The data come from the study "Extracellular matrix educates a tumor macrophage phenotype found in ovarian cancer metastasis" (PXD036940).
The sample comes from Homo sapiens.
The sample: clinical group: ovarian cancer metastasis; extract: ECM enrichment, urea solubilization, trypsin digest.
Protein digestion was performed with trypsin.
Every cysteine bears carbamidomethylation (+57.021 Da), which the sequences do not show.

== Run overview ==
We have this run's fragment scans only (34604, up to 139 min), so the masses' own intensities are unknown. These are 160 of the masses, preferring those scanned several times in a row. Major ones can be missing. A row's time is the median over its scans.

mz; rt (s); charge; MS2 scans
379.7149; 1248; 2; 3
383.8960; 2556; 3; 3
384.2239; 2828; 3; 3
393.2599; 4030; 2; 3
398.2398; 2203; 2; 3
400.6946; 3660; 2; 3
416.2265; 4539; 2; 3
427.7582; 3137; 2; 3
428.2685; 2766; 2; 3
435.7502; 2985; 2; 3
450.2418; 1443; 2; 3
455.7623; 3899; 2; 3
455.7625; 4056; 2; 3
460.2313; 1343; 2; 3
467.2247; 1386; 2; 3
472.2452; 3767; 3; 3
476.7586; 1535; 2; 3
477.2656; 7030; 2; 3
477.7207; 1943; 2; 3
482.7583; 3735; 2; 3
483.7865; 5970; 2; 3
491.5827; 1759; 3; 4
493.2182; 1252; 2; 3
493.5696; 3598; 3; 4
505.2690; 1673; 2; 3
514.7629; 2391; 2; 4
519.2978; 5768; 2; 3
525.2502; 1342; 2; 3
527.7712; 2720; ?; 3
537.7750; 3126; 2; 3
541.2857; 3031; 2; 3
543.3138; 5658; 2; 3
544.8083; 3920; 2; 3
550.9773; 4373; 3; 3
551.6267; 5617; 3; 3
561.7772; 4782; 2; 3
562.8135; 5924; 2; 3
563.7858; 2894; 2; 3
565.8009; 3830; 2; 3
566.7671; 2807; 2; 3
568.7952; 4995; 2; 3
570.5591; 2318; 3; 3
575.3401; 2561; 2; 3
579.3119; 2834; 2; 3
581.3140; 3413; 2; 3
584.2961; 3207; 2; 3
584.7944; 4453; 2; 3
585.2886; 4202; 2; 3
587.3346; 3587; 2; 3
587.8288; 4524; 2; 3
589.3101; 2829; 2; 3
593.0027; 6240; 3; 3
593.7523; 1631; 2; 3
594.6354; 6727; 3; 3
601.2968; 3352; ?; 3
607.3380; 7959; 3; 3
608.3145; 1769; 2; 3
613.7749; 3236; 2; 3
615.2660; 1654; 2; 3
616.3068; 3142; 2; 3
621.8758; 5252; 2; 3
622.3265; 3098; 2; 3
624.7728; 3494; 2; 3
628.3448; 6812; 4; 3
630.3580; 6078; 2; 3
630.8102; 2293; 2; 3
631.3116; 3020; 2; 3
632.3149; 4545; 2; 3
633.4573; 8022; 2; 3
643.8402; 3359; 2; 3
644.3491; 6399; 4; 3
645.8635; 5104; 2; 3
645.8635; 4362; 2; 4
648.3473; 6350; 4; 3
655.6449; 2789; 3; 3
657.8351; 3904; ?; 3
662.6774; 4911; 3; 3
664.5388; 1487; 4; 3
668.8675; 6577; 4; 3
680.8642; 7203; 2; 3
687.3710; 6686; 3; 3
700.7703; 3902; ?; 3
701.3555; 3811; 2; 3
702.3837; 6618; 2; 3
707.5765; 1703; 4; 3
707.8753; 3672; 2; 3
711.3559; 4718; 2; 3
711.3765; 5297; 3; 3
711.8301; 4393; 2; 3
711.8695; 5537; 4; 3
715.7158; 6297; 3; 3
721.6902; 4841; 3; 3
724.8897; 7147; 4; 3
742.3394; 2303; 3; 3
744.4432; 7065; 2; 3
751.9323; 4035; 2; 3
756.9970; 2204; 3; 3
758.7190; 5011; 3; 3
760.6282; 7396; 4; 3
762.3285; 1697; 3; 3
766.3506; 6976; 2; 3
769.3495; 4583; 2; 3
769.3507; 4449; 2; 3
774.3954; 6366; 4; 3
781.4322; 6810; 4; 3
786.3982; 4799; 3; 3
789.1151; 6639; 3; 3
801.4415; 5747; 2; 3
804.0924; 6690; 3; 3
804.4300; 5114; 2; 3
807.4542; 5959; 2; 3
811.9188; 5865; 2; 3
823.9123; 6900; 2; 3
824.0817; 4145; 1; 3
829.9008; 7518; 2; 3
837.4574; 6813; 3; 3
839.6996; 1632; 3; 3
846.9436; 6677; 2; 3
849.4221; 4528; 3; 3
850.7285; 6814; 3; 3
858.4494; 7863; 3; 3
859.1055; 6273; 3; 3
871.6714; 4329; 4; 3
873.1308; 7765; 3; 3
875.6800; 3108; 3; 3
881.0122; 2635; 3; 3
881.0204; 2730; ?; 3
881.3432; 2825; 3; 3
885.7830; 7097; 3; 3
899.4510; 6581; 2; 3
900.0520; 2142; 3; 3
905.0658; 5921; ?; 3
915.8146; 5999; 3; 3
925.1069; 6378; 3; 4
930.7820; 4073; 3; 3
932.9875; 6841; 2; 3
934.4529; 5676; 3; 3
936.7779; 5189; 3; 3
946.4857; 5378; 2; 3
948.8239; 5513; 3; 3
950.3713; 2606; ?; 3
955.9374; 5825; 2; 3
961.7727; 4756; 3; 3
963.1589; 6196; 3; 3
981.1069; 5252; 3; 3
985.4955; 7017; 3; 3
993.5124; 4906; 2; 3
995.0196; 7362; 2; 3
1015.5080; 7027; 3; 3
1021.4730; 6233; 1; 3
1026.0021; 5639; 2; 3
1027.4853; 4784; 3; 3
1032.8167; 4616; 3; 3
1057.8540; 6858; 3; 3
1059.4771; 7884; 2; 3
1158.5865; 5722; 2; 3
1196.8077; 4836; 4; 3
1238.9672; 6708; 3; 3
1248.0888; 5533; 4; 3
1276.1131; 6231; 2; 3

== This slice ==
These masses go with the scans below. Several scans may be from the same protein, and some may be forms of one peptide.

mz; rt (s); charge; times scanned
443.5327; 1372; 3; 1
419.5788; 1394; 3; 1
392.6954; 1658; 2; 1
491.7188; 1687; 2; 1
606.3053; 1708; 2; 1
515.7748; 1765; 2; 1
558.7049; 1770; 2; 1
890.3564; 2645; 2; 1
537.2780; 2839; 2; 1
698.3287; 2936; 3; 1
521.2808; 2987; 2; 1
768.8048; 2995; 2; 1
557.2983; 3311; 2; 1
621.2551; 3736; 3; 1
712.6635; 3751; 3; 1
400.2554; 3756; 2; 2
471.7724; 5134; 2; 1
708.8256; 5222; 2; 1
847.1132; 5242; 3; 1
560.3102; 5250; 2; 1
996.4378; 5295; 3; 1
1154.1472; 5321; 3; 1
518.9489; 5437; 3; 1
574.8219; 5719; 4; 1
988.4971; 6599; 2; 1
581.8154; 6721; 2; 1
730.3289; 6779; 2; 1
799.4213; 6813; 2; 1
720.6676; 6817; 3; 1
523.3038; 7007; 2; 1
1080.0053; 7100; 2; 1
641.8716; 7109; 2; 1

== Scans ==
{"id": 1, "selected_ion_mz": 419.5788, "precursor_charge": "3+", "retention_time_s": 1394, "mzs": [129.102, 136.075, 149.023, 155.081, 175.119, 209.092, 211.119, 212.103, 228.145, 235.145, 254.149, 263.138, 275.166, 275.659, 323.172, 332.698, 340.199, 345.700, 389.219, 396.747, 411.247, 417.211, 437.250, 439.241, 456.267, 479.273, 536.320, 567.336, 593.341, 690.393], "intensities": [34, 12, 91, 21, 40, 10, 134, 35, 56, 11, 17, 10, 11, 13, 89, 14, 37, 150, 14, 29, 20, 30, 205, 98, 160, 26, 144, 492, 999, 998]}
Ranking:
#1 ARPNKPGVYVR - secure, 99%
Source protein: Plasminogen (PLG, P00747)
Annotation: 175.119 = y1 +R, 437.250 = y3 +YV, 536.320 = y4 +V, 593.341 = y5 +G, 690.393 = y6 +P, 345.700 = y6++, 228.145 = b2 +AR, 439.241 = b4 +PN, 567.336 = b5 +K, 332.698 = b6++ +P, 211.119 = b2-NH3, 275.166 = b5-H2O++, 275.659 = b5-NH3++, 411.247 = a4, 155.081 = internal PG, 212.103 = internal PN, 235.145 = internal VY-CO, 254.149 = internal PGV, 263.138 = internal VY, 340.199 = internal PNK, 417.211 = internal PGVY, 136.075 = imm(Y)

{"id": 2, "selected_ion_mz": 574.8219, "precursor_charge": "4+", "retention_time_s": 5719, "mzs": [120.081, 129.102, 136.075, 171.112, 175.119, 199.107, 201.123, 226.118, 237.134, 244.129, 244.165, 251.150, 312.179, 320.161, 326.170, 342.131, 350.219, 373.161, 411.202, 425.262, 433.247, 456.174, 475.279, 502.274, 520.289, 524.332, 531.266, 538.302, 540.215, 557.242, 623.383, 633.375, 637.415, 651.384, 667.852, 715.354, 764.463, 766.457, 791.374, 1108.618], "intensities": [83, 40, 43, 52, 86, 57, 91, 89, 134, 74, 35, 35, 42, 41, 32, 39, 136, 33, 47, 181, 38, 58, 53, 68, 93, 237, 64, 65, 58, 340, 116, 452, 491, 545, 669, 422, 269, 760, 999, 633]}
Ranking:
#1 VHITSLLPTPEDNLEIVLHR - secure, 99%
Source protein: Glycodelin (PAEP, P09466)
Annotation: 175.119 = y1 +R, 312.179 = y2 +H, 425.262 = y3 +L, 524.332 = y4 +V, 637.415 = y5 +I, 766.457 = y6 +E, 1108.618 = y9 +DNL, 667.852 = y11++ +PE, 237.134 = b2 +VH, 350.219 = b3 +I, 538.302 = b5 +TS, 651.384 = b6 +L, 764.463 = b7 +L, 520.289 = b5-H2O, 633.375 = b6-H2O, 623.383 = a6, 171.112 = internal PT-CO, 199.107 = internal PT, 201.123 = internal SL, 251.150 = internal HI, 342.131 = internal PED, 456.174 = internal PEDN

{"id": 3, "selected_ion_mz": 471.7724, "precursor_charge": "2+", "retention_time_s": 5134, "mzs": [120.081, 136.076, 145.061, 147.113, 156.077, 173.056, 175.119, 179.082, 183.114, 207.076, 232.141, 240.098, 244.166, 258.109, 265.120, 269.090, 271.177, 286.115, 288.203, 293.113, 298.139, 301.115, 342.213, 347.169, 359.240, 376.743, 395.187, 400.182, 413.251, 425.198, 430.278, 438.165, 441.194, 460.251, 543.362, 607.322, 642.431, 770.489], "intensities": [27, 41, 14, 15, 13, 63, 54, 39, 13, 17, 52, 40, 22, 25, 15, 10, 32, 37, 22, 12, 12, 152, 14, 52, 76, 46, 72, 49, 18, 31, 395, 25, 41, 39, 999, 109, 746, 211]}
Ranking:
#1 [Carbamyl]-EQVIAALR - probable, 90%
Source protein: UV excision repair protein RAD23 homolog B (RAD23B, P54727)
Annotation: 175.119 = y1 +R, 288.203 = y2 +L, 359.240 = y3 +A, 430.278 = y4 +A, 543.362 = y5 +I, 642.431 = y6 +V, 770.489 = y7 +Q, 173.056 = b1 +[Carbamyl]-E, 301.115 = b2 +Q, 400.182 = b3 +V, 271.177 = y2-NH3, 342.213 = y3-NH3, 413.251 = y4-NH3, 145.061 = a1

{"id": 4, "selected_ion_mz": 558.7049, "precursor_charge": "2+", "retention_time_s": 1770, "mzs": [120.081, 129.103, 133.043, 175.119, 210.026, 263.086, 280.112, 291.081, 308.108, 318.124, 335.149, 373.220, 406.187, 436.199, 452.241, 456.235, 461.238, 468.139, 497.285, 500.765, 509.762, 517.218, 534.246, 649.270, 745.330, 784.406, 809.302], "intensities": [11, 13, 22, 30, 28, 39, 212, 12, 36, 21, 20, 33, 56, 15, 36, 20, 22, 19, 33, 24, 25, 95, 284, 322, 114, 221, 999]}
Ranking:
#1 CFCDQACR - secure, 99%
Source protein: Somatomedin-B and thrombospondin type-1 domain-containing protein (SBSPON, Q8IVN8)
Annotation: 175.119 = y1 +R, 335.149 = y2 +C, 406.187 = y3 +A, 534.246 = y4 +Q, 649.270 = y5 +D, 809.302 = y6 +C, 308.108 = b2 +CF, 468.139 = b3 +C, 318.124 = y2-NH3, 517.218 = y4-NH3, 133.043 = a1, 280.112 = a2, 120.081 = imm(F)

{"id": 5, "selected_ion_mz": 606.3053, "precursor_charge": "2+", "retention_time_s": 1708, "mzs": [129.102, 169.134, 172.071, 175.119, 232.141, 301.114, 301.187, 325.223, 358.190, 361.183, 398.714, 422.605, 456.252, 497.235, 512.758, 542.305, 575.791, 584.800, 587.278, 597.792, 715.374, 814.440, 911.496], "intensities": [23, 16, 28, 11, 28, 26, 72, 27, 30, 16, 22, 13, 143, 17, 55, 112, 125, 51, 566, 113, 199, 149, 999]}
Ranking:
#1 [Carbamyl]-QEPVKPEEGR - probable, 90%
Source protein: Transforming protein RhoA (RHOA, P61586)
Annotation: 175.119 = y1 +R, 232.141 = y2 +G, 361.183 = y3 +E, 587.278 = y5 +PE, 715.374 = y6 +K, 358.190 = y6++, 814.440 = y7 +V, 911.496 = y8 +P, 456.252 = y8++, 172.071 = b1 +[Carbamyl]-Q, 301.114 = b2 +E, 497.235 = b4 +PV, 597.792 = parent-NH3++, 325.223 = internal PVK

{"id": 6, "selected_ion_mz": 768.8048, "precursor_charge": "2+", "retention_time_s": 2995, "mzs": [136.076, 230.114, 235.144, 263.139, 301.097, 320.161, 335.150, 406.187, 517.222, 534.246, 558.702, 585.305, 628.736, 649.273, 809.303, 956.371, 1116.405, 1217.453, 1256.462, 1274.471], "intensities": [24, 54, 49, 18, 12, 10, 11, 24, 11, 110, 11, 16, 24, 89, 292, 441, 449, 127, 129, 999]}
Compared with scan 4, the neutral mass is about 420.20 Da heavier. Recurring here: that scan's y2, y3, y4, y5 and y6.
Ranking:
#1 VYGTCFCDQACR - secure, 99%
Source protein: Somatomedin-B and thrombospondin type-1 domain-containing protein (SBSPON, Q8IVN8)
Annotation: 335.150 = y2 +CR, 406.187 = y3 +A, 534.246 = y4 +Q, 649.273 = y5 +D, 809.303 = y6 +C, 956.371 = y7 +F, 1116.405 = y8 +C, 558.702 = y8++, 1217.453 = y9 +T, 1274.471 = y10 +G, 263.139 = b2 +VY, 320.161 = b3 +G, 517.222 = y4-NH3, 1256.462 = y10-H2O, 628.736 = y10-H2O++, 235.144 = a2, 136.076 = imm(Y)

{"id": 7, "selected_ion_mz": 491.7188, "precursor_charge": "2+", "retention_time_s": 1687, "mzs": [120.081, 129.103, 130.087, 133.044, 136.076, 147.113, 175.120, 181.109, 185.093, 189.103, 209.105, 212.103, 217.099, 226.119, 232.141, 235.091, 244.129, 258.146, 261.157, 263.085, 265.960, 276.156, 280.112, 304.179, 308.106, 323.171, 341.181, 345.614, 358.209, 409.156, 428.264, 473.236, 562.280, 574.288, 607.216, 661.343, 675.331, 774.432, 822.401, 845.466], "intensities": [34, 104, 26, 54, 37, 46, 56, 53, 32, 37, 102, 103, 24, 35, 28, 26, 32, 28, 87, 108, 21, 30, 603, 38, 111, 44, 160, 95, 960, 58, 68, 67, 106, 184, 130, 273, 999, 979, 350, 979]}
Ranking:
#1 CFTTDPNK - secure, 99%
Source protein: Plasminogen (PLG, P00747)
Annotation: 147.113 = y1 +K, 261.157 = y2 +N, 358.209 = y3 +P, 473.236 = y4 +D, 574.288 = y5 +T, 675.331 = y6 +T, 822.401 = y7 +F, 308.106 = b2 +CF, 409.156 = b3 +T, 129.103 = y1-H2O, 130.087 = y1-NH3, 244.129 = y2-NH3, 341.181 = y3-NH3, 607.216 = b5-H2O, 133.044 = a1, 280.112 = a2, 212.103 = internal PN, 120.081 = imm(F)

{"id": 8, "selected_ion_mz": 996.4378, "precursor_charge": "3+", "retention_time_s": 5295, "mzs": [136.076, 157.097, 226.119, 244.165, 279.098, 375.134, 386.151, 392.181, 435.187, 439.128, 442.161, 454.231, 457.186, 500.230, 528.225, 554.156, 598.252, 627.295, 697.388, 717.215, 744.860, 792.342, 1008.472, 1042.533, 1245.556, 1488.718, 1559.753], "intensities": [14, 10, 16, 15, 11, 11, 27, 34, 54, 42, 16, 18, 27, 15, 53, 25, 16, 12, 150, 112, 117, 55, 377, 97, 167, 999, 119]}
Ranking:
#1 [Carbamyl]-LYDYCDVPQCAAPSFDCGKPQVEPK - uncertain, 40%
Source protein: Plasminogen (PLG, P00747), if the peptide is right
Annotation: 244.165 = y2 +PK, 697.388 = y6, 1042.533 = y9 +CGK, 1488.718 = y13, 744.860 = y13++, 1559.753 = y14 +A, 1008.472 = y18++, 157.097 = b1 +[Carbamyl]-L, 435.187 = b3 +YD, 598.252 = b4 +Y, 226.119 = internal PQ, 279.098 = internal YD, 375.134 = internal CDV, 386.151 = internal PQC, 439.128 = internal DYC, 442.161 = internal YDY, 454.231 = internal PQVE, 457.186 = internal PQCA, 528.225 = internal PQCAA, 554.156 = internal DYCD, 136.076 = imm(Y)

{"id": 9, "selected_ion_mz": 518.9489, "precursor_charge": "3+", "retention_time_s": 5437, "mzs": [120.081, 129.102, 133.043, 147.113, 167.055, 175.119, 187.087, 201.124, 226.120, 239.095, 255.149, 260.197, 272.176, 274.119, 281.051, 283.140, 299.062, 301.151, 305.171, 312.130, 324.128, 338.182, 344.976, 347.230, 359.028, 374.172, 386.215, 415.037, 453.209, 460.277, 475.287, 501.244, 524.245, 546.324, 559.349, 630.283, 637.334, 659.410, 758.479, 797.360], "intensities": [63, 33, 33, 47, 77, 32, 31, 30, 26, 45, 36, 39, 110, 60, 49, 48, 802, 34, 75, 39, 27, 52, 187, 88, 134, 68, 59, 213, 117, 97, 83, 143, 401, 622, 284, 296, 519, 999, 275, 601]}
Ranking:
#1 SLHDALCVLAQTVK - secure, 99%
Source protein: T-complex protein 1 subunit beta (CCT2, P78371)
Annotation: 147.113 = y1 +K, 347.230 = y3 +TV, 475.287 = y4 +Q, 546.324 = y5 +A, 659.410 = y6 +L, 758.479 = y7 +V, 201.124 = b2 +SL, 338.182 = b3 +H, 453.209 = b4 +D, 524.245 = b5 +A, 637.334 = b6 +L, 797.360 = b7 +C, 129.102 = y1-H2O, 283.140 = internal AQT-H2O, 301.151 = internal AQT, 324.128 = internal HDA, 133.043 = imm(C(cam))

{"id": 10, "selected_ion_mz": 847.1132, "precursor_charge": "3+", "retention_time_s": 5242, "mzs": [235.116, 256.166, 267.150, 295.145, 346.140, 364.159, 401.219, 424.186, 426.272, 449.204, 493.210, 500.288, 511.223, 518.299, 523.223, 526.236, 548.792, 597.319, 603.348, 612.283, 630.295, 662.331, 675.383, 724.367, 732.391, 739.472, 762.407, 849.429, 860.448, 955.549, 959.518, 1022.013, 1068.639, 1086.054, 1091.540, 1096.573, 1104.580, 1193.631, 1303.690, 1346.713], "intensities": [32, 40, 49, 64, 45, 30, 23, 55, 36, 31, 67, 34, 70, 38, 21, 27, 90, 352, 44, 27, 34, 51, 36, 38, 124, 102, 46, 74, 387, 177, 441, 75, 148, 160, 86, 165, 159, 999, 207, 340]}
Ranking:
#1 [Carbamyl]-VILGAHQEVNLEPHVQEIEVSR - probable, 85%
Source protein: Plasminogen (PLG, P00747)
Annotation: 603.348 = y5, 732.391 = y6 +E, 860.448 = y7 +Q, 959.518 = y8 +V, 1096.573 = y9 +H, 548.792 = y9++, 1193.631 = y10 +P, 597.319 = y10++, 1022.013 = y17++, 1086.054 = y19++ +GA, 724.367 = y19+++, 256.166 = b2 +[Carbamyl]-VI, 426.272 = b4 +LG, 1104.580 = b10, 1346.713 = b12 +LE, 364.159 = internal EPH

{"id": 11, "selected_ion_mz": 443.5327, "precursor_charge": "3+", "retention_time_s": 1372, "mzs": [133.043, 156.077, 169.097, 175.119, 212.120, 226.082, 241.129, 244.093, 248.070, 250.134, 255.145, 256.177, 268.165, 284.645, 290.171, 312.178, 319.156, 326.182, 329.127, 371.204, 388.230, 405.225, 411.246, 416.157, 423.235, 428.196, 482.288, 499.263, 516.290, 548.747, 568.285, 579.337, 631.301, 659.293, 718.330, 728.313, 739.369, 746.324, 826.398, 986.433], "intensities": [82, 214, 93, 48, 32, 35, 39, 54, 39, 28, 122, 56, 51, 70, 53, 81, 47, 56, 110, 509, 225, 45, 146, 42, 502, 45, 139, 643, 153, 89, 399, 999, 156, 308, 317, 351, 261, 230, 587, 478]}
Ranking:
#1 RVDQCSCPAVH - secure, 99%
Source protein: Somatomedin-B and thrombospondin type-1 domain-containing protein (SBSPON, Q8IVN8)
Annotation: 156.077 = y1 +H, 255.145 = y2 +V, 326.182 = y3 +A, 423.235 = y4 +P, 212.120 = y4++, 256.177 = b2 +RV, 371.204 = b3 +D, 499.263 = b4 +Q, 250.134 = b4++, 659.293 = b5 +C, 746.324 = b6 +S, 405.225 = y4-H2O, 241.129 = b4-H2O++, 728.313 = b6-H2O, 631.301 = a5, 718.330 = a6, 268.165 = internal PAV, 329.127 = internal CPA, 416.157 = internal SCPA, 428.196 = internal CPAV, 133.043 = imm(C(cam))

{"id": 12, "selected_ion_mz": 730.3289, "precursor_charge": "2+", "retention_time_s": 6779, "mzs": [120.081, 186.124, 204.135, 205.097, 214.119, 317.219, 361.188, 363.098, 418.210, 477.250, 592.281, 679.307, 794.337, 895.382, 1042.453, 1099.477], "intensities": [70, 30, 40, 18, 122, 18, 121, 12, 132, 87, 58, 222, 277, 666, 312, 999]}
Ranking:
#1 [Carbamyl]-GIFGFTDSDCIGK - probable, 90%
Source protein: Tryptophan--tRNA ligase, cytoplasmic (WARS1, P23381)
Annotation: 204.135 = y2 +GK, 317.219 = y3 +I, 477.250 = y4 +C, 592.281 = y5 +D, 679.307 = y6 +S, 794.337 = y7 +D, 895.382 = y8 +T, 1042.453 = y9 +F, 1099.477 = y10 +G, 214.119 = b2 +[Carbamyl]-GI, 361.188 = b3 +F, 418.210 = b4 +G, 186.124 = a2, 205.097 = internal FG, 363.098 = internal SDC, 120.081 = imm(F)

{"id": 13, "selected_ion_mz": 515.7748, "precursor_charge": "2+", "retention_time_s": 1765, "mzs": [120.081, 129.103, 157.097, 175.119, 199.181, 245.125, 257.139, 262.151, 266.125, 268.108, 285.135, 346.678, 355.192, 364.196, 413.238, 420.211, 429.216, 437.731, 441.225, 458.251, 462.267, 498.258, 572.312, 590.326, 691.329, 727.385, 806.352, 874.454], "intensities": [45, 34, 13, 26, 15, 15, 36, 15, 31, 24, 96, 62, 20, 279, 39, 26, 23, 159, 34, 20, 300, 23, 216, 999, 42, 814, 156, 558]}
Ranking:
#1 GVFHQTVSR - secure, 99%
Source protein: Collagen alpha-1(VI) chain (COL6A1, P12109)
Annotation: 175.119 = y1 +R, 262.151 = y2 +S, 462.267 = y4 +TV, 590.326 = y5 +Q, 727.385 = y6 +H, 364.196 = y6++, 874.454 = y7 +F, 437.731 = y7++, 157.097 = b2 +GV, 441.225 = b4 +FH, 245.125 = y2-NH3, 572.312 = y5-H2O, 355.192 = y6-H2O++, 429.216 = y7-NH3++, 420.211 = b8-NH3++, 129.103 = a2, 257.139 = internal FH-CO, 266.125 = internal HQ, 285.135 = internal FH, 120.081 = imm(F)

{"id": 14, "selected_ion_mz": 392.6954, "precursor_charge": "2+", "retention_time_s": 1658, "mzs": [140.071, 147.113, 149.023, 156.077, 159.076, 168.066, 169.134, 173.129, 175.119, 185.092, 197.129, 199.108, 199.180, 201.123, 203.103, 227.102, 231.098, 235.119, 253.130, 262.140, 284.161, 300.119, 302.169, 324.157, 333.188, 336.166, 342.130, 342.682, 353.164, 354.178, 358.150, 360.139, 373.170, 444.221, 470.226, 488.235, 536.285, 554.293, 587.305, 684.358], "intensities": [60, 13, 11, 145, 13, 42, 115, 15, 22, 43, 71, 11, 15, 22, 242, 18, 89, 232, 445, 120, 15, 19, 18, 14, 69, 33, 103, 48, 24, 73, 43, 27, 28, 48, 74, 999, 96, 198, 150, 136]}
Ranking:
#1 TESLTPH - probable, 95%
Source protein: Somatomedin-B and thrombospondin type-1 domain-containing protein (SBSPON, Q8IVN8)
Annotation: 156.077 = y1 +H, 253.130 = y2 +P, 354.178 = y3 +T, 554.293 = y5 +SL, 231.098 = b2 +TE, 235.119 = y2-H2O, 336.166 = y3-H2O, 536.285 = y5-H2O, 300.119 = b3-H2O, 203.103 = a2, 284.161 = internal SLT-H2O, 302.169 = internal SLT

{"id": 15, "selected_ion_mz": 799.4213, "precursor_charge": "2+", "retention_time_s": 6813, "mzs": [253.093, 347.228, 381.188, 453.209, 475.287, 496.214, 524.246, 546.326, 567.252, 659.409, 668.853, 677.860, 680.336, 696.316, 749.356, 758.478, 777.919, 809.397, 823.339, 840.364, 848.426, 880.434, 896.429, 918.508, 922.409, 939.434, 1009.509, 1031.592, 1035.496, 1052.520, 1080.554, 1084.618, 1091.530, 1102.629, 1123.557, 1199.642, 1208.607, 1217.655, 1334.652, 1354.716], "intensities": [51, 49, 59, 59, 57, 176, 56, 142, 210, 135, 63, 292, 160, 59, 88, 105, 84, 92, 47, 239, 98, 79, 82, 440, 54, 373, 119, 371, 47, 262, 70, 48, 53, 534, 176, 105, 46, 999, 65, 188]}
Relative to scan 9, the neutral mass is about 43.00 Da heavier. Shared peaks include that scan's y3, y4, y5, y6 and y7. Shifted by that mass: scan 9's b3 to 381.188, b4 to 496.214, b5 to 567.252, b6 to 680.336, b7 to 840.364.
Ranking:
#1 [Carbamyl]-SLHDALCVLAQTVK - probable, 85%
Source protein: T-complex protein 1 subunit beta (CCT2, P78371)
Annotation: 347.228 = y3 +TVK, 475.287 = y4 +Q, 546.326 = y5 +A, 659.409 = y6 +L, 758.478 = y7 +V, 918.508 = y8 +C, 1031.592 = y9 +L, 1102.629 = y10 +A, 1217.655 = y11 +D, 1354.716 = y12 +H, 677.860 = y12++, 381.188 = b3 +[Carbamyl]-SLH, 496.214 = b4 +D, 567.252 = b5 +A, 680.336 = b6 +L, 840.364 = b7 +C, 939.434 = b8 +V, 1052.520 = b9 +L, 1123.557 = b10 +A, 1084.618 = y10-H2O, 1199.642 = y11-H2O, 668.853 = y12-H2O++, 1334.652 = b12-H2O, 253.093 = internal HD

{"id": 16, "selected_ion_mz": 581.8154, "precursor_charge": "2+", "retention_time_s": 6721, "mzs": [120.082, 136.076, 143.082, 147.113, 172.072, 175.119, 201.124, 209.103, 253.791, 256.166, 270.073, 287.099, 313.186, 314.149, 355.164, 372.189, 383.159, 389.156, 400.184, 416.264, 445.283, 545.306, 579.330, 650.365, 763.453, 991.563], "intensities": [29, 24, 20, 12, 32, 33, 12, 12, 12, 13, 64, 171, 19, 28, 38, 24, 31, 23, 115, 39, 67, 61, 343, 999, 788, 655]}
Ranking:
#1 [Carbamyl]-QDLLAYLQR - favoured, 80%
Source protein: Catenin alpha-1 (CTNNA1, P35221) (or a close relative), if the peptide is right
Annotation: 175.119 = y1 +R, 416.264 = y3 +LQ, 579.330 = y4 +Y, 650.365 = y5 +A, 763.453 = y6 +L, 991.563 = y8 +DL, 172.072 = b1 +[Carbamyl]-Q, 287.099 = b2 +D, 400.184 = b3 +L, 270.073 = b2-NH3, 383.159 = b3-NH3, 372.189 = a3, 136.076 = imm(Y)

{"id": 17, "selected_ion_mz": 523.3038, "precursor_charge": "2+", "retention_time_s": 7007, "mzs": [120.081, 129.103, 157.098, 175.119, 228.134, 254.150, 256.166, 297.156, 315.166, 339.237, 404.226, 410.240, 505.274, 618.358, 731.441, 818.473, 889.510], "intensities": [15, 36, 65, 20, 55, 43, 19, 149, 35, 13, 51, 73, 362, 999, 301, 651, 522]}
Ranking:
#1 [Carbamyl]-LASILTSAAR - probable, 85%
Source protein: Bifunctional coenzyme A synthase (COASY, Q13057)
Annotation: 175.119 = y1 +R, 404.226 = y4 +SAA, 505.274 = y5 +T, 618.358 = y6 +L, 731.441 = y7 +I, 818.473 = y8 +S, 889.510 = y9 +A, 157.098 = b1 +[Carbamyl]-L, 228.134 = b2 +A, 315.166 = b3 +S, 297.156 = b3-H2O, 410.240 = b4-H2O, 129.103 = a1

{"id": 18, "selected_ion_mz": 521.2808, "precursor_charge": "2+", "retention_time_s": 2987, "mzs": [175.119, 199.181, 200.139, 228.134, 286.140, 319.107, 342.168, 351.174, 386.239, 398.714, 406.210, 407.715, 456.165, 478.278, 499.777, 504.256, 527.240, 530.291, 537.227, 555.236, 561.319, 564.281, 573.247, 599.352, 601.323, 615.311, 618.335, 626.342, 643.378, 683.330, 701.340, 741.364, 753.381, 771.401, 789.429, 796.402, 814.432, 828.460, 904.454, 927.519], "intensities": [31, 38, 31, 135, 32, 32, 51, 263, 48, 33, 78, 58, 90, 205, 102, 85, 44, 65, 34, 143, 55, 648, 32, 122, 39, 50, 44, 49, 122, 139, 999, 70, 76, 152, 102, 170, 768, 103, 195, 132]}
Ranking:
#1 [Carbamyl]-ALIHSACVK - probable, 85%
Source protein: Quinone oxidoreductase (CRYZ, Q08257)
Annotation: 406.210 = y3 +CVK, 564.281 = y5 +SA, 701.340 = y6 +H, 351.174 = y6++, 407.715 = y7++ +I, 228.134 = b2 +[Carbamyl]-AL, 478.278 = b4 +IH, 683.330 = y6-H2O, 342.168 = y6-H2O++, 398.714 = y7-H2O++, 618.335 = b6-H2O, 200.139 = a2, 319.107 = internal SAC, 456.165 = internal HSAC

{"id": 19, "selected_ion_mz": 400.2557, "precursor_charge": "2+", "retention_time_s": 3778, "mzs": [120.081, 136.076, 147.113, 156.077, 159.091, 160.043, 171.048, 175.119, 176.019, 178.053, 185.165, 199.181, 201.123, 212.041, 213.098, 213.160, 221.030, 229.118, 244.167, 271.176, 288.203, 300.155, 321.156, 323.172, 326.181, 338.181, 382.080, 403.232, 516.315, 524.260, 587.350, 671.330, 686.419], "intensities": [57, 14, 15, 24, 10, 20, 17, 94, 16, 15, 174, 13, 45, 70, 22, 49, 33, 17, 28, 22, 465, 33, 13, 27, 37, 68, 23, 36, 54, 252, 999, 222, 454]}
Ranking:
#1 IVALDLR - secure, 99%
Source protein: Protein phosphatase methylesterase 1 (PPME1, Q9Y570)
Annotation: 175.119 = y1 +R, 288.203 = y2 +L, 403.232 = y3 +D, 516.315 = y4 +L, 587.350 = y5 +A, 686.419 = y6 +V, 213.160 = b2 +IV, 271.176 = y2-NH3, 185.165 = a2, 201.123 = internal LD-CO, 229.118 = internal LD, 300.155 = internal ALD

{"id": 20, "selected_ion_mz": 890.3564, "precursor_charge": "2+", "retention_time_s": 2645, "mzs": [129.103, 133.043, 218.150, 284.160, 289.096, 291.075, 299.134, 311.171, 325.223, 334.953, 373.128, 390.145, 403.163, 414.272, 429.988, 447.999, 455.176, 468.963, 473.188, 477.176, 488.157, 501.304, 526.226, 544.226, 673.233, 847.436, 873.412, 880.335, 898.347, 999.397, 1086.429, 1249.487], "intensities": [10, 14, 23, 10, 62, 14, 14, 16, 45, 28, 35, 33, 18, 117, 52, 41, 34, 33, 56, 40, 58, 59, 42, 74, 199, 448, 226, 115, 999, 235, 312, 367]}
Ranking:
#1 AGCLEYSTPQGQDCGH - secure, 99%
Source protein: Somatomedin-B and thrombospondin type-1 domain-containing protein (SBSPON, Q8IVN8)
Annotation: 373.128 = y3 +CGH, 488.157 = y4 +D, 673.233 = y6 +GQ, 898.347 = y8 +PQ, 999.397 = y9 +T, 1086.429 = y10 +S, 1249.487 = y11 +Y, 289.096 = b3 +AGC, 880.335 = y8-H2O, 403.163 = internal CLE, 526.226 = internal PQGQD, 133.043 = imm(C(cam))

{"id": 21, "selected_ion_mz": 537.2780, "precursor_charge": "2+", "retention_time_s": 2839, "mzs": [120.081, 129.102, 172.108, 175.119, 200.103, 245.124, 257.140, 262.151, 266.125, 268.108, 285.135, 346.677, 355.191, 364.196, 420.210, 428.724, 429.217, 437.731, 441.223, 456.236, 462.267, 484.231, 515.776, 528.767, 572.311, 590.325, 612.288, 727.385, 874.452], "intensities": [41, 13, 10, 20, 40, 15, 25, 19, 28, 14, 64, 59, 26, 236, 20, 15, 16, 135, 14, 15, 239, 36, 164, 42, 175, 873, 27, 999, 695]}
Against scan 13, the neutral mass is about 43.01 Da heavier. Shared peaks include scan 13's y1, y2, y4, y5, y6, y6++, y7 and y7++. Moved by the same mass: that scan's b2 to 200.103, b4 to 484.231.
Ranking:
#1 [Carbamyl]-GVFHQTVSR - probable, 85%
Source protein: Collagen alpha-1(VI) chain (COL6A1, P12109)
Annotation: 175.119 = y1 +R, 262.151 = y2 +S, 462.267 = y4 +TV, 590.325 = y5 +Q, 727.385 = y6 +H, 364.196 = y6++, 874.452 = y7 +F, 437.731 = y7++, 200.103 = b2 +[Carbamyl]-GV, 484.231 = b4 +FH, 612.288 = b5 +Q, 245.124 = y2-NH3, 572.311 = y5-H2O, 355.191 = y6-H2O++, 428.724 = y7-H2O++, 429.217 = y7-NH3++, 172.108 = a2, 456.236 = a4, 528.767 = parent-NH3++, 257.140 = internal FH-CO, 266.125 = internal HQ, 285.135 = internal FH, 120.081 = imm(F)

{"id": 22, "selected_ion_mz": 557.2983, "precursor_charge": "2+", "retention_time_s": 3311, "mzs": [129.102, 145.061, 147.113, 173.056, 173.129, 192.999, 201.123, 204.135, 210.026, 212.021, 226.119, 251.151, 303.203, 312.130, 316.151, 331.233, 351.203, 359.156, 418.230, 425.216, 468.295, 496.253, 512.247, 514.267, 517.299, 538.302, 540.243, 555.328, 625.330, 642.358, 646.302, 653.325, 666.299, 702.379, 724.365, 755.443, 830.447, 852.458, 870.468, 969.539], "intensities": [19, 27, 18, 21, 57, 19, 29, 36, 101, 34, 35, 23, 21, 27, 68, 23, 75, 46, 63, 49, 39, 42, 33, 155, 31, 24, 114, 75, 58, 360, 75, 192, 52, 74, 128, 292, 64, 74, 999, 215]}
Ranking:
#1 [Carbamyl]-TVDLSSHLAK - probable, 85%
Source protein: Dolichyl-diphosphooligosaccharide--protein glycosyltransferase subunit 1 (RPN1, P04843)
Annotation: 147.113 = y1 +K, 331.233 = y3 +LA, 468.295 = y4 +H, 555.328 = y5 +S, 642.358 = y6 +S, 755.443 = y7 +L, 870.468 = y8 +D, 969.539 = y9 +V, 145.061 = b1 +[Carbamyl]-T, 359.156 = b3 +VD, 646.302 = b6 +LSS, 129.102 = y1-H2O, 201.123 = y2-NH3, 538.302 = y5-NH3, 625.330 = y6-NH3, 852.458 = y8-H2O, 226.119 = b2-H2O, 251.151 = internal HL, 312.130 = internal SSH, 316.151 = internal DLS, 425.216 = internal LSSH

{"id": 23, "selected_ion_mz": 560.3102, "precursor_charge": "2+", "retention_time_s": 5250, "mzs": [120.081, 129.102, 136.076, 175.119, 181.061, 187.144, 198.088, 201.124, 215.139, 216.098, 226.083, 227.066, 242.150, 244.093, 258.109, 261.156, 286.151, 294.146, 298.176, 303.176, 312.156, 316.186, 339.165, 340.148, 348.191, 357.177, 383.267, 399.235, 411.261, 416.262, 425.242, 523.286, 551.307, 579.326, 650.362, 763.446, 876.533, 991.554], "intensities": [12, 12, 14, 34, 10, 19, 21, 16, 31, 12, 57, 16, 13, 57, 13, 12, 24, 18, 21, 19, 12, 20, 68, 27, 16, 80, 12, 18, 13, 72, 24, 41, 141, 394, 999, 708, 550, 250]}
Ranking:
#1 QDLLAYLQR - secure, 99%
Source protein: Catenin alpha-1 (CTNNA1, P35221) (or a close relative)
Annotation: 175.119 = y1 +R, 303.176 = y2 +Q, 416.262 = y3 +L, 579.326 = y4 +Y, 650.362 = y5 +A, 763.446 = y6 +L, 876.533 = y7 +L, 991.554 = y8 +D, 244.093 = b2 +QD, 357.177 = b3 +L, 286.151 = y2-NH3, 399.235 = y3-NH3, 226.083 = b2-H2O, 227.066 = b2-NH3, 339.165 = b3-H2O, 340.148 = b3-NH3, 523.286 = b5-H2O, 216.098 = a2, 551.307 = parent-H2O++, 242.150 = internal LQ, 348.191 = internal LAY, 136.076 = imm(Y)

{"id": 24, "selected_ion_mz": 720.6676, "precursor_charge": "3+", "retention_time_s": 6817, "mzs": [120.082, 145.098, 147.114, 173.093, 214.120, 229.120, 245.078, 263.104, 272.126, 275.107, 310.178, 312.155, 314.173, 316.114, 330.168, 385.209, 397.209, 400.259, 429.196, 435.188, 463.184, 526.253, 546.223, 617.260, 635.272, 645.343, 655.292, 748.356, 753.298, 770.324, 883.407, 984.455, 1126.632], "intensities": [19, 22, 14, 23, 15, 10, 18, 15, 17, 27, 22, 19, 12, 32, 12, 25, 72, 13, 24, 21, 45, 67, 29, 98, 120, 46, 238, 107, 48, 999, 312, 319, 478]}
Ranking:
#1 TAFDEAIAELDTLN[Deamidated]EESYK - secure, 98%
Source protein: 14-3-3 protein beta/alpha (YWHAB, P31946)
Annotation: 147.114 = y1 +K, 310.178 = y2 +Y, 397.209 = y3 +S, 526.253 = y4 +E, 655.292 = y5 +E, 770.324 = y6 +N[Deamidated], 883.407 = y7 +L, 984.455 = y8 +T, 173.093 = b2 +TA, 435.188 = b4 +FD, 635.272 = b6 +EA, 748.356 = b7 +I, 753.298 = y6-NH3, 546.223 = b5-H2O, 617.260 = b6-H2O, 145.098 = a2, 229.120 = internal LD, 245.078 = internal DE, 263.104 = internal FD, 312.155 = internal LDT-H2O, 314.173 = internal EAI, 316.114 = internal DEA, 330.168 = internal LDT, 385.209 = internal EAIA, 463.184 = internal AFDE, 120.082 = imm(F)

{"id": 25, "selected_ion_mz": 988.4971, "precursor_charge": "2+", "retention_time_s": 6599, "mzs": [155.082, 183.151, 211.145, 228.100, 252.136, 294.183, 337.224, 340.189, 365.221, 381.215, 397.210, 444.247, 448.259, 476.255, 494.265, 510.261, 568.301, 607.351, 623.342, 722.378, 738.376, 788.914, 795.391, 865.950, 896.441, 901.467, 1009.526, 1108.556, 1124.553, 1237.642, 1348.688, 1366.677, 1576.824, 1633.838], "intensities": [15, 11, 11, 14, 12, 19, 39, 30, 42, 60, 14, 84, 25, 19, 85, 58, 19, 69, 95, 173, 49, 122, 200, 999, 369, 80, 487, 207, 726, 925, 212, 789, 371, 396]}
Ranking:
#1 SSAPGPLELDLTGDLESFK - secure, 99%
Source protein: Rho GDP-dissociation inhibitor 1 (ARHGDIA, P52565)
Annotation: 294.183 = y2 +FK, 381.215 = y3 +S, 510.261 = y4 +E, 623.342 = y5 +L, 738.376 = y6 +D, 795.391 = y7 +G, 896.441 = y8 +T, 1009.526 = y9 +L, 1124.553 = y10 +D, 1237.642 = y11 +L, 1366.677 = y12 +E, 1576.824 = y14 +PL, 788.914 = y14++, 1633.838 = y15 +G, 865.950 = y16++ +P, 901.467 = y17++ +A, 1348.688 = y12-H2O, 228.100 = b3-H2O, 155.082 = internal PG, 183.151 = internal PL-CO, 211.145 = internal PL, 252.136 = internal PGP, 340.189 = internal PLE, 365.221 = internal PGPL, 397.210 = internal GPLE, 494.265 = internal PGPLE, 568.301 = internal PLELD, 607.351 = internal PGPLEL

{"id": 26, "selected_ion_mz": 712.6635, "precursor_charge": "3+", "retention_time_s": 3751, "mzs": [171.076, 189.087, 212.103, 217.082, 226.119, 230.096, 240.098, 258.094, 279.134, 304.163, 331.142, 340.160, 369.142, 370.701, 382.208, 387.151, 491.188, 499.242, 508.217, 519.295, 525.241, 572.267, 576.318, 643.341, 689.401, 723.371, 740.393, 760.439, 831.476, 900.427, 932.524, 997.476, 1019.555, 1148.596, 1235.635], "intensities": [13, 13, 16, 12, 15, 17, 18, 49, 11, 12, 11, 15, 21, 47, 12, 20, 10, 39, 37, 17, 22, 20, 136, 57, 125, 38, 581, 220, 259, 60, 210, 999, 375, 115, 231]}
Ranking:
#1 [Carbamyl]-SVQQEPQNGGAPCPPLEER - outside chance, 35%
Source protein: Somatomedin-B and thrombospondin type-1 domain-containing protein (SBSPON, Q8IVN8), if the peptide is right
Annotation: 304.163 = y2 +ER, 643.341 = y5 +PLE, 740.393 = y6 +P, 370.701 = y6++, 900.427 = y7 +C, 997.476 = y8 +P, 499.242 = y8++, 723.371 = y6-NH3, 212.103 = b2-H2O, 340.160 = b3-H2O, 226.119 = internal PQ, 525.241 = internal PQNGGA

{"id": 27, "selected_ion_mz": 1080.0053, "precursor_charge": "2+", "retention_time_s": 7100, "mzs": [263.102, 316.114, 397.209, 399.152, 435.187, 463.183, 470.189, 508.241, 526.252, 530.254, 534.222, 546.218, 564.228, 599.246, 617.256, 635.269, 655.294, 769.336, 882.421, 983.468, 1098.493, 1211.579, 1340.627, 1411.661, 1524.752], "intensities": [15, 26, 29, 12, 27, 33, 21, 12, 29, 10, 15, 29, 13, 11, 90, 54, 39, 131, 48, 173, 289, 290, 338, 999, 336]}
Compared with scan 24, this peptide measures about 0.98 Da lighter. Recurring here: scan 24's b4, b6, y3, y4 and y5. Shifted by that mass: that scan's y6 to 769.336, y7 to 882.421, y8 to 983.468.
Ranking:
#1 TAFDEAIAELDTLNEESYK - secure, 99%
Source protein: 14-3-3 protein beta/alpha (YWHAB, P31946)
Annotation: 397.209 = y3 +SYK, 526.252 = y4 +E, 655.294 = y5 +E, 769.336 = y6 +N, 882.421 = y7 +L, 983.468 = y8 +T, 1098.493 = y9 +D, 1211.579 = y10 +L, 1340.627 = y11 +E, 1411.661 = y12 +A, 1524.752 = y13 +I, 435.187 = b4, 564.228 = b5 +E, 635.269 = b6 +A, 508.241 = y4-H2O, 546.218 = b5-H2O, 617.256 = b6-H2O, 263.102 = internal FD, 316.114 = internal DEA, 463.183 = internal AFDE

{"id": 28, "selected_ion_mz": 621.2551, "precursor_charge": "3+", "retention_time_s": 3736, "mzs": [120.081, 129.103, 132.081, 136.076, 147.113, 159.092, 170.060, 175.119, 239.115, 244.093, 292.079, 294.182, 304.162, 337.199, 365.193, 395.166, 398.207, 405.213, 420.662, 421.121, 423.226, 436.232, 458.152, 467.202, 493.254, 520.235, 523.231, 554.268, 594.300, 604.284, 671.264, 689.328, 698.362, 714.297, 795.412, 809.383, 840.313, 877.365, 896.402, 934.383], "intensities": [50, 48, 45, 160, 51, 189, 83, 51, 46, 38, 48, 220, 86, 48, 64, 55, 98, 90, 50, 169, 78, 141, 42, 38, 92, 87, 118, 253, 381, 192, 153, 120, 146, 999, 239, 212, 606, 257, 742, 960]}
Ranking:
#1 WSTHTEDAGYCMEFK - secure, 99%
Source protein: Somatomedin-B and thrombospondin type-1 domain-containing protein (SBSPON, Q8IVN8)
Annotation: 147.113 = y1 +K, 294.182 = y2 +F, 423.226 = y3 +E, 554.268 = y4 +M, 714.297 = y5 +C, 877.365 = y6 +Y, 934.383 = y7 +G, 129.103 = y1-H2O, 405.213 = y3-H2O, 239.115 = internal TH, 244.093 = internal DAG, 292.079 = internal CM, 421.121 = internal CME, 120.081 = imm(F), 136.076 = imm(Y), 159.092 = imm(W)

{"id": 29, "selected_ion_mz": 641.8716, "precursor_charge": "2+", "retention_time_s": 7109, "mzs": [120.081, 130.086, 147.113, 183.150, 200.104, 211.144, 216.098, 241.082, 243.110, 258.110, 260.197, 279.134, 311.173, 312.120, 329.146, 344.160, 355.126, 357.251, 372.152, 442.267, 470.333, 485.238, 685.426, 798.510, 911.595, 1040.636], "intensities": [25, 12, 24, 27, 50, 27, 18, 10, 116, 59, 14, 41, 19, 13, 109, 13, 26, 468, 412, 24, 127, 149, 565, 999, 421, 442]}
Ranking:
#1 [Carbamyl]-AQEILSQLPIK - probable, 90%
Source protein: Glutaredoxin-1 (GLRX, P35754)
Annotation: 147.113 = y1 +K, 260.197 = y2 +I, 357.251 = y3 +P, 470.333 = y4 +L, 685.426 = y6 +SQ, 798.510 = y7 +L, 911.595 = y8 +I, 1040.636 = y9 +E, 243.110 = b2 +[Carbamyl]-AQ, 372.152 = b3 +E, 485.238 = b4 +I, 130.086 = y1-NH3, 355.126 = b3-NH3, 344.160 = a3, 183.150 = internal LP-CO, 211.144 = internal LP, 216.098 = internal SQ, 258.110 = internal QE, 442.267 = internal ILSQ

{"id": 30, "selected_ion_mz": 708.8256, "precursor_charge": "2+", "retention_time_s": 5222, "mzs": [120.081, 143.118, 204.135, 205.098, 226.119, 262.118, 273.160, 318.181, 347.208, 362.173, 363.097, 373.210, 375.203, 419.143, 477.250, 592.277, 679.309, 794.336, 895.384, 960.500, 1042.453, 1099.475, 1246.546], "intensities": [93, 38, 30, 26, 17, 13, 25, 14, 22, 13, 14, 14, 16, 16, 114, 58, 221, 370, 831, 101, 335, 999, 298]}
Against scan 12, this peptide measures about 43.01 Da lighter. The peaks in common include that scan's y2, y4, y5, y6, y7, y8, y9 and y10. Shifted by that mass: that scan's b3 to 318.181, b4 to 375.203.
Ranking:
#1 GIFGFTDSDCIGK - secure, 99%
Source protein: Tryptophan--tRNA ligase, cytoplasmic (WARS1, P23381)
Annotation: 204.135 = y2 +GK, 477.250 = y4 +CI, 592.277 = y5 +D, 679.309 = y6 +S, 794.336 = y7 +D, 895.384 = y8 +T, 1042.453 = y9 +F, 1099.475 = y10 +G, 1246.546 = y11 +F, 318.181 = b3 +GIF, 375.203 = b4 +G, 143.118 = a2, 347.208 = a4, 205.098 = internal FG, 363.097 = internal SDC, 419.143 = internal TDSD, 120.081 = imm(F)

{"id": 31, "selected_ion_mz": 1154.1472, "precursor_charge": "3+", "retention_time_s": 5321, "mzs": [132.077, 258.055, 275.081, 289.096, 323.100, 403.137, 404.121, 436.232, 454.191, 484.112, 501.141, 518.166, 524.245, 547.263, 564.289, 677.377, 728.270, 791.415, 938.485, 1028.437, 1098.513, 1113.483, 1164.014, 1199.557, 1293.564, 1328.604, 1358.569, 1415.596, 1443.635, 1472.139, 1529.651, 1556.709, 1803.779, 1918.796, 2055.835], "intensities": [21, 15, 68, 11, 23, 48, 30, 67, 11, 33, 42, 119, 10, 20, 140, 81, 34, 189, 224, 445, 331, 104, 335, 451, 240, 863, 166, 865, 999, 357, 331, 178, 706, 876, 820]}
Ranking:
#1 NCQDIDECVTGIHNCSIN[Deamidated]ETCFNIQGGFR selected as M+1 - probable, 90%
Source protein: Fibulin-1 (FBLN1, P23142)
Annotation: 436.232 = y4, 564.289 = y5 +Q, 677.377 = y6 +I, 791.415 = y7 +N, 938.485 = y8 +F, 1098.513 = y9 +C, 1199.557 = y10 +T, 1328.604 = y11 +E, 1443.635 = y12 +N[Deamidated], 1556.709 = y13 +I, 1803.779 = y15 +CS, 275.081 = b2 +NC, 403.137 = b3 +Q, 518.166 = b4 +D, 547.263 = y5-NH3, 258.055 = b2-NH3, 501.141 = b4-NH3, 728.270 = b6-H2O, 289.096 = internal CQ, 404.121 = internal CQD

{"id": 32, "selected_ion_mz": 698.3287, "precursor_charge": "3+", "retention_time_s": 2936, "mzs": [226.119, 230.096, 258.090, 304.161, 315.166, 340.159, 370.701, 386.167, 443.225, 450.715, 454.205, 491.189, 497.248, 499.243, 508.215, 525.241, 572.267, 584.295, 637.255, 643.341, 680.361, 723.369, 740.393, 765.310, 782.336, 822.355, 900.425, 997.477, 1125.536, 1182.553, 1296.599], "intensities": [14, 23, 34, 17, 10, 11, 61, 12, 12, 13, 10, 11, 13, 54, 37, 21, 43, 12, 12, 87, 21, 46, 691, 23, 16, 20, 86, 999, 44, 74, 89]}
Ranking:
#1 SVQQEPQNGGAPCPPLEER - secure, 99%
Source protein: Somatomedin-B and thrombospondin type-1 domain-containing protein (SBSPON, Q8IVN8)
Annotation: 304.161 = y2 +ER, 643.341 = y5 +PLE, 740.393 = y6 +P, 370.701 = y6++, 900.425 = y7 +C, 450.715 = y7++, 997.477 = y8 +P, 499.243 = y8++, 1125.536 = y10 +GA, 1182.553 = y11 +G, 1296.599 = y12 +N, 315.166 = b3 +SVQ, 443.225 = b4 +Q, 572.267 = b5 +E, 723.369 = y6-NH3, 226.119 = internal PQ, 230.096 = internal PC-CO, 258.090 = internal PC, 340.159 = internal PQN, 386.167 = internal QQE, 454.205 = internal PQNGG, 525.241 = internal PQNGGA

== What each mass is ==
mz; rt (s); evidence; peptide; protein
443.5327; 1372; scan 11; RVDQCSCPAVH; SBSPON
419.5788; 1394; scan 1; ARPNKPGVYVR; PLG
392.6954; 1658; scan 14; TESLTPH; SBSPON
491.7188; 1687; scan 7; CFTTDPNK; PLG
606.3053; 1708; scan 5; [Carbamyl]-QEPVKPEEGR; RHOA
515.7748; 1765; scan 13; GVFHQTVSR; COL6A1
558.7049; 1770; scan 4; CFCDQACR; SBSPON
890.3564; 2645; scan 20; AGCLEYSTPQGQDCGH; SBSPON
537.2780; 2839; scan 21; [Carbamyl]-GVFHQTVSR; COL6A1
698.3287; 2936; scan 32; SVQQEPQNGGAPCPPLEER; SBSPON
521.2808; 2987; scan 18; [Carbamyl]-ALIHSACVK; CRYZ
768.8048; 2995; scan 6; VYGTCFCDQACR; SBSPON
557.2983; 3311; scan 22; [Carbamyl]-TVDLSSHLAK; RPN1
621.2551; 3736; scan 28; WSTHTEDAGYCMEFK; SBSPON
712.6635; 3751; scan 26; [Carbamyl]-SVQQEPQNGGAPCPPLEER (only a guess); SBSPON, if the peptide is right
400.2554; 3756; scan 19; IVALDLR; PPME1
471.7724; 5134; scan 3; [Carbamyl]-EQVIAALR; RAD23B
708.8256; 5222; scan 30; GIFGFTDSDCIGK; WARS1
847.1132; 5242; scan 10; [Carbamyl]-VILGAHQEVNLEPHVQEIEVSR; PLG
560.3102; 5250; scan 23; QDLLAYLQR; CTNNA1 (or a close relative)
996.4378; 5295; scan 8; [Carbamyl]-LYDYCDVPQCAAPSFDCGKPQVEPK (only a guess); PLG, if the peptide is right
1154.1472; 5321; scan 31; NCQDIDECVTGIHNCSIN[Deamidated]ETCFNIQGGFR selected as M+1; FBLN1
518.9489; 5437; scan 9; SLHDALCVLAQTVK; CCT2
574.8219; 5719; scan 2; VHITSLLPTPEDNLEIVLHR; PAEP
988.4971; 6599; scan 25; SSAPGPLELDLTGDLESFK; ARHGDIA
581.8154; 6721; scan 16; [Carbamyl]-QDLLAYLQR (uncertain); CTNNA1 (or a close relative), if the peptide is right
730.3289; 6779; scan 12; [Carbamyl]-GIFGFTDSDCIGK; WARS1
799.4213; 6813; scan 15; [Carbamyl]-SLHDALCVLAQTVK; CCT2
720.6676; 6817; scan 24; TAFDEAIAELDTLN[Deamidated]EESYK; YWHAB
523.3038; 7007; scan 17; [Carbamyl]-LASILTSAAR; COASY
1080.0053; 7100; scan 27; TAFDEAIAELDTLNEESYK; YWHAB
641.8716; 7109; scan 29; [Carbamyl]-AQEILSQLPIK; GLRX

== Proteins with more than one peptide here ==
- Scans 1, 7 and 10: 3 peptides of Plasminogen (PLG, P00747). These scans cover residues 245-252, 635-656 and 785-795 of its 810 residues. Scan 8 may belong here too.
- Scans 4, 6, 11, 14, 20, 28 and 32: 7 peptides of Somatomedin-B and thrombospondin type-1 domain-containing protein (SBSPON, Q8IVN8). These scans cover residues 46-57, 100-134, 159-180 and 249-259 of its 264 residues. Scan 26 may belong here too.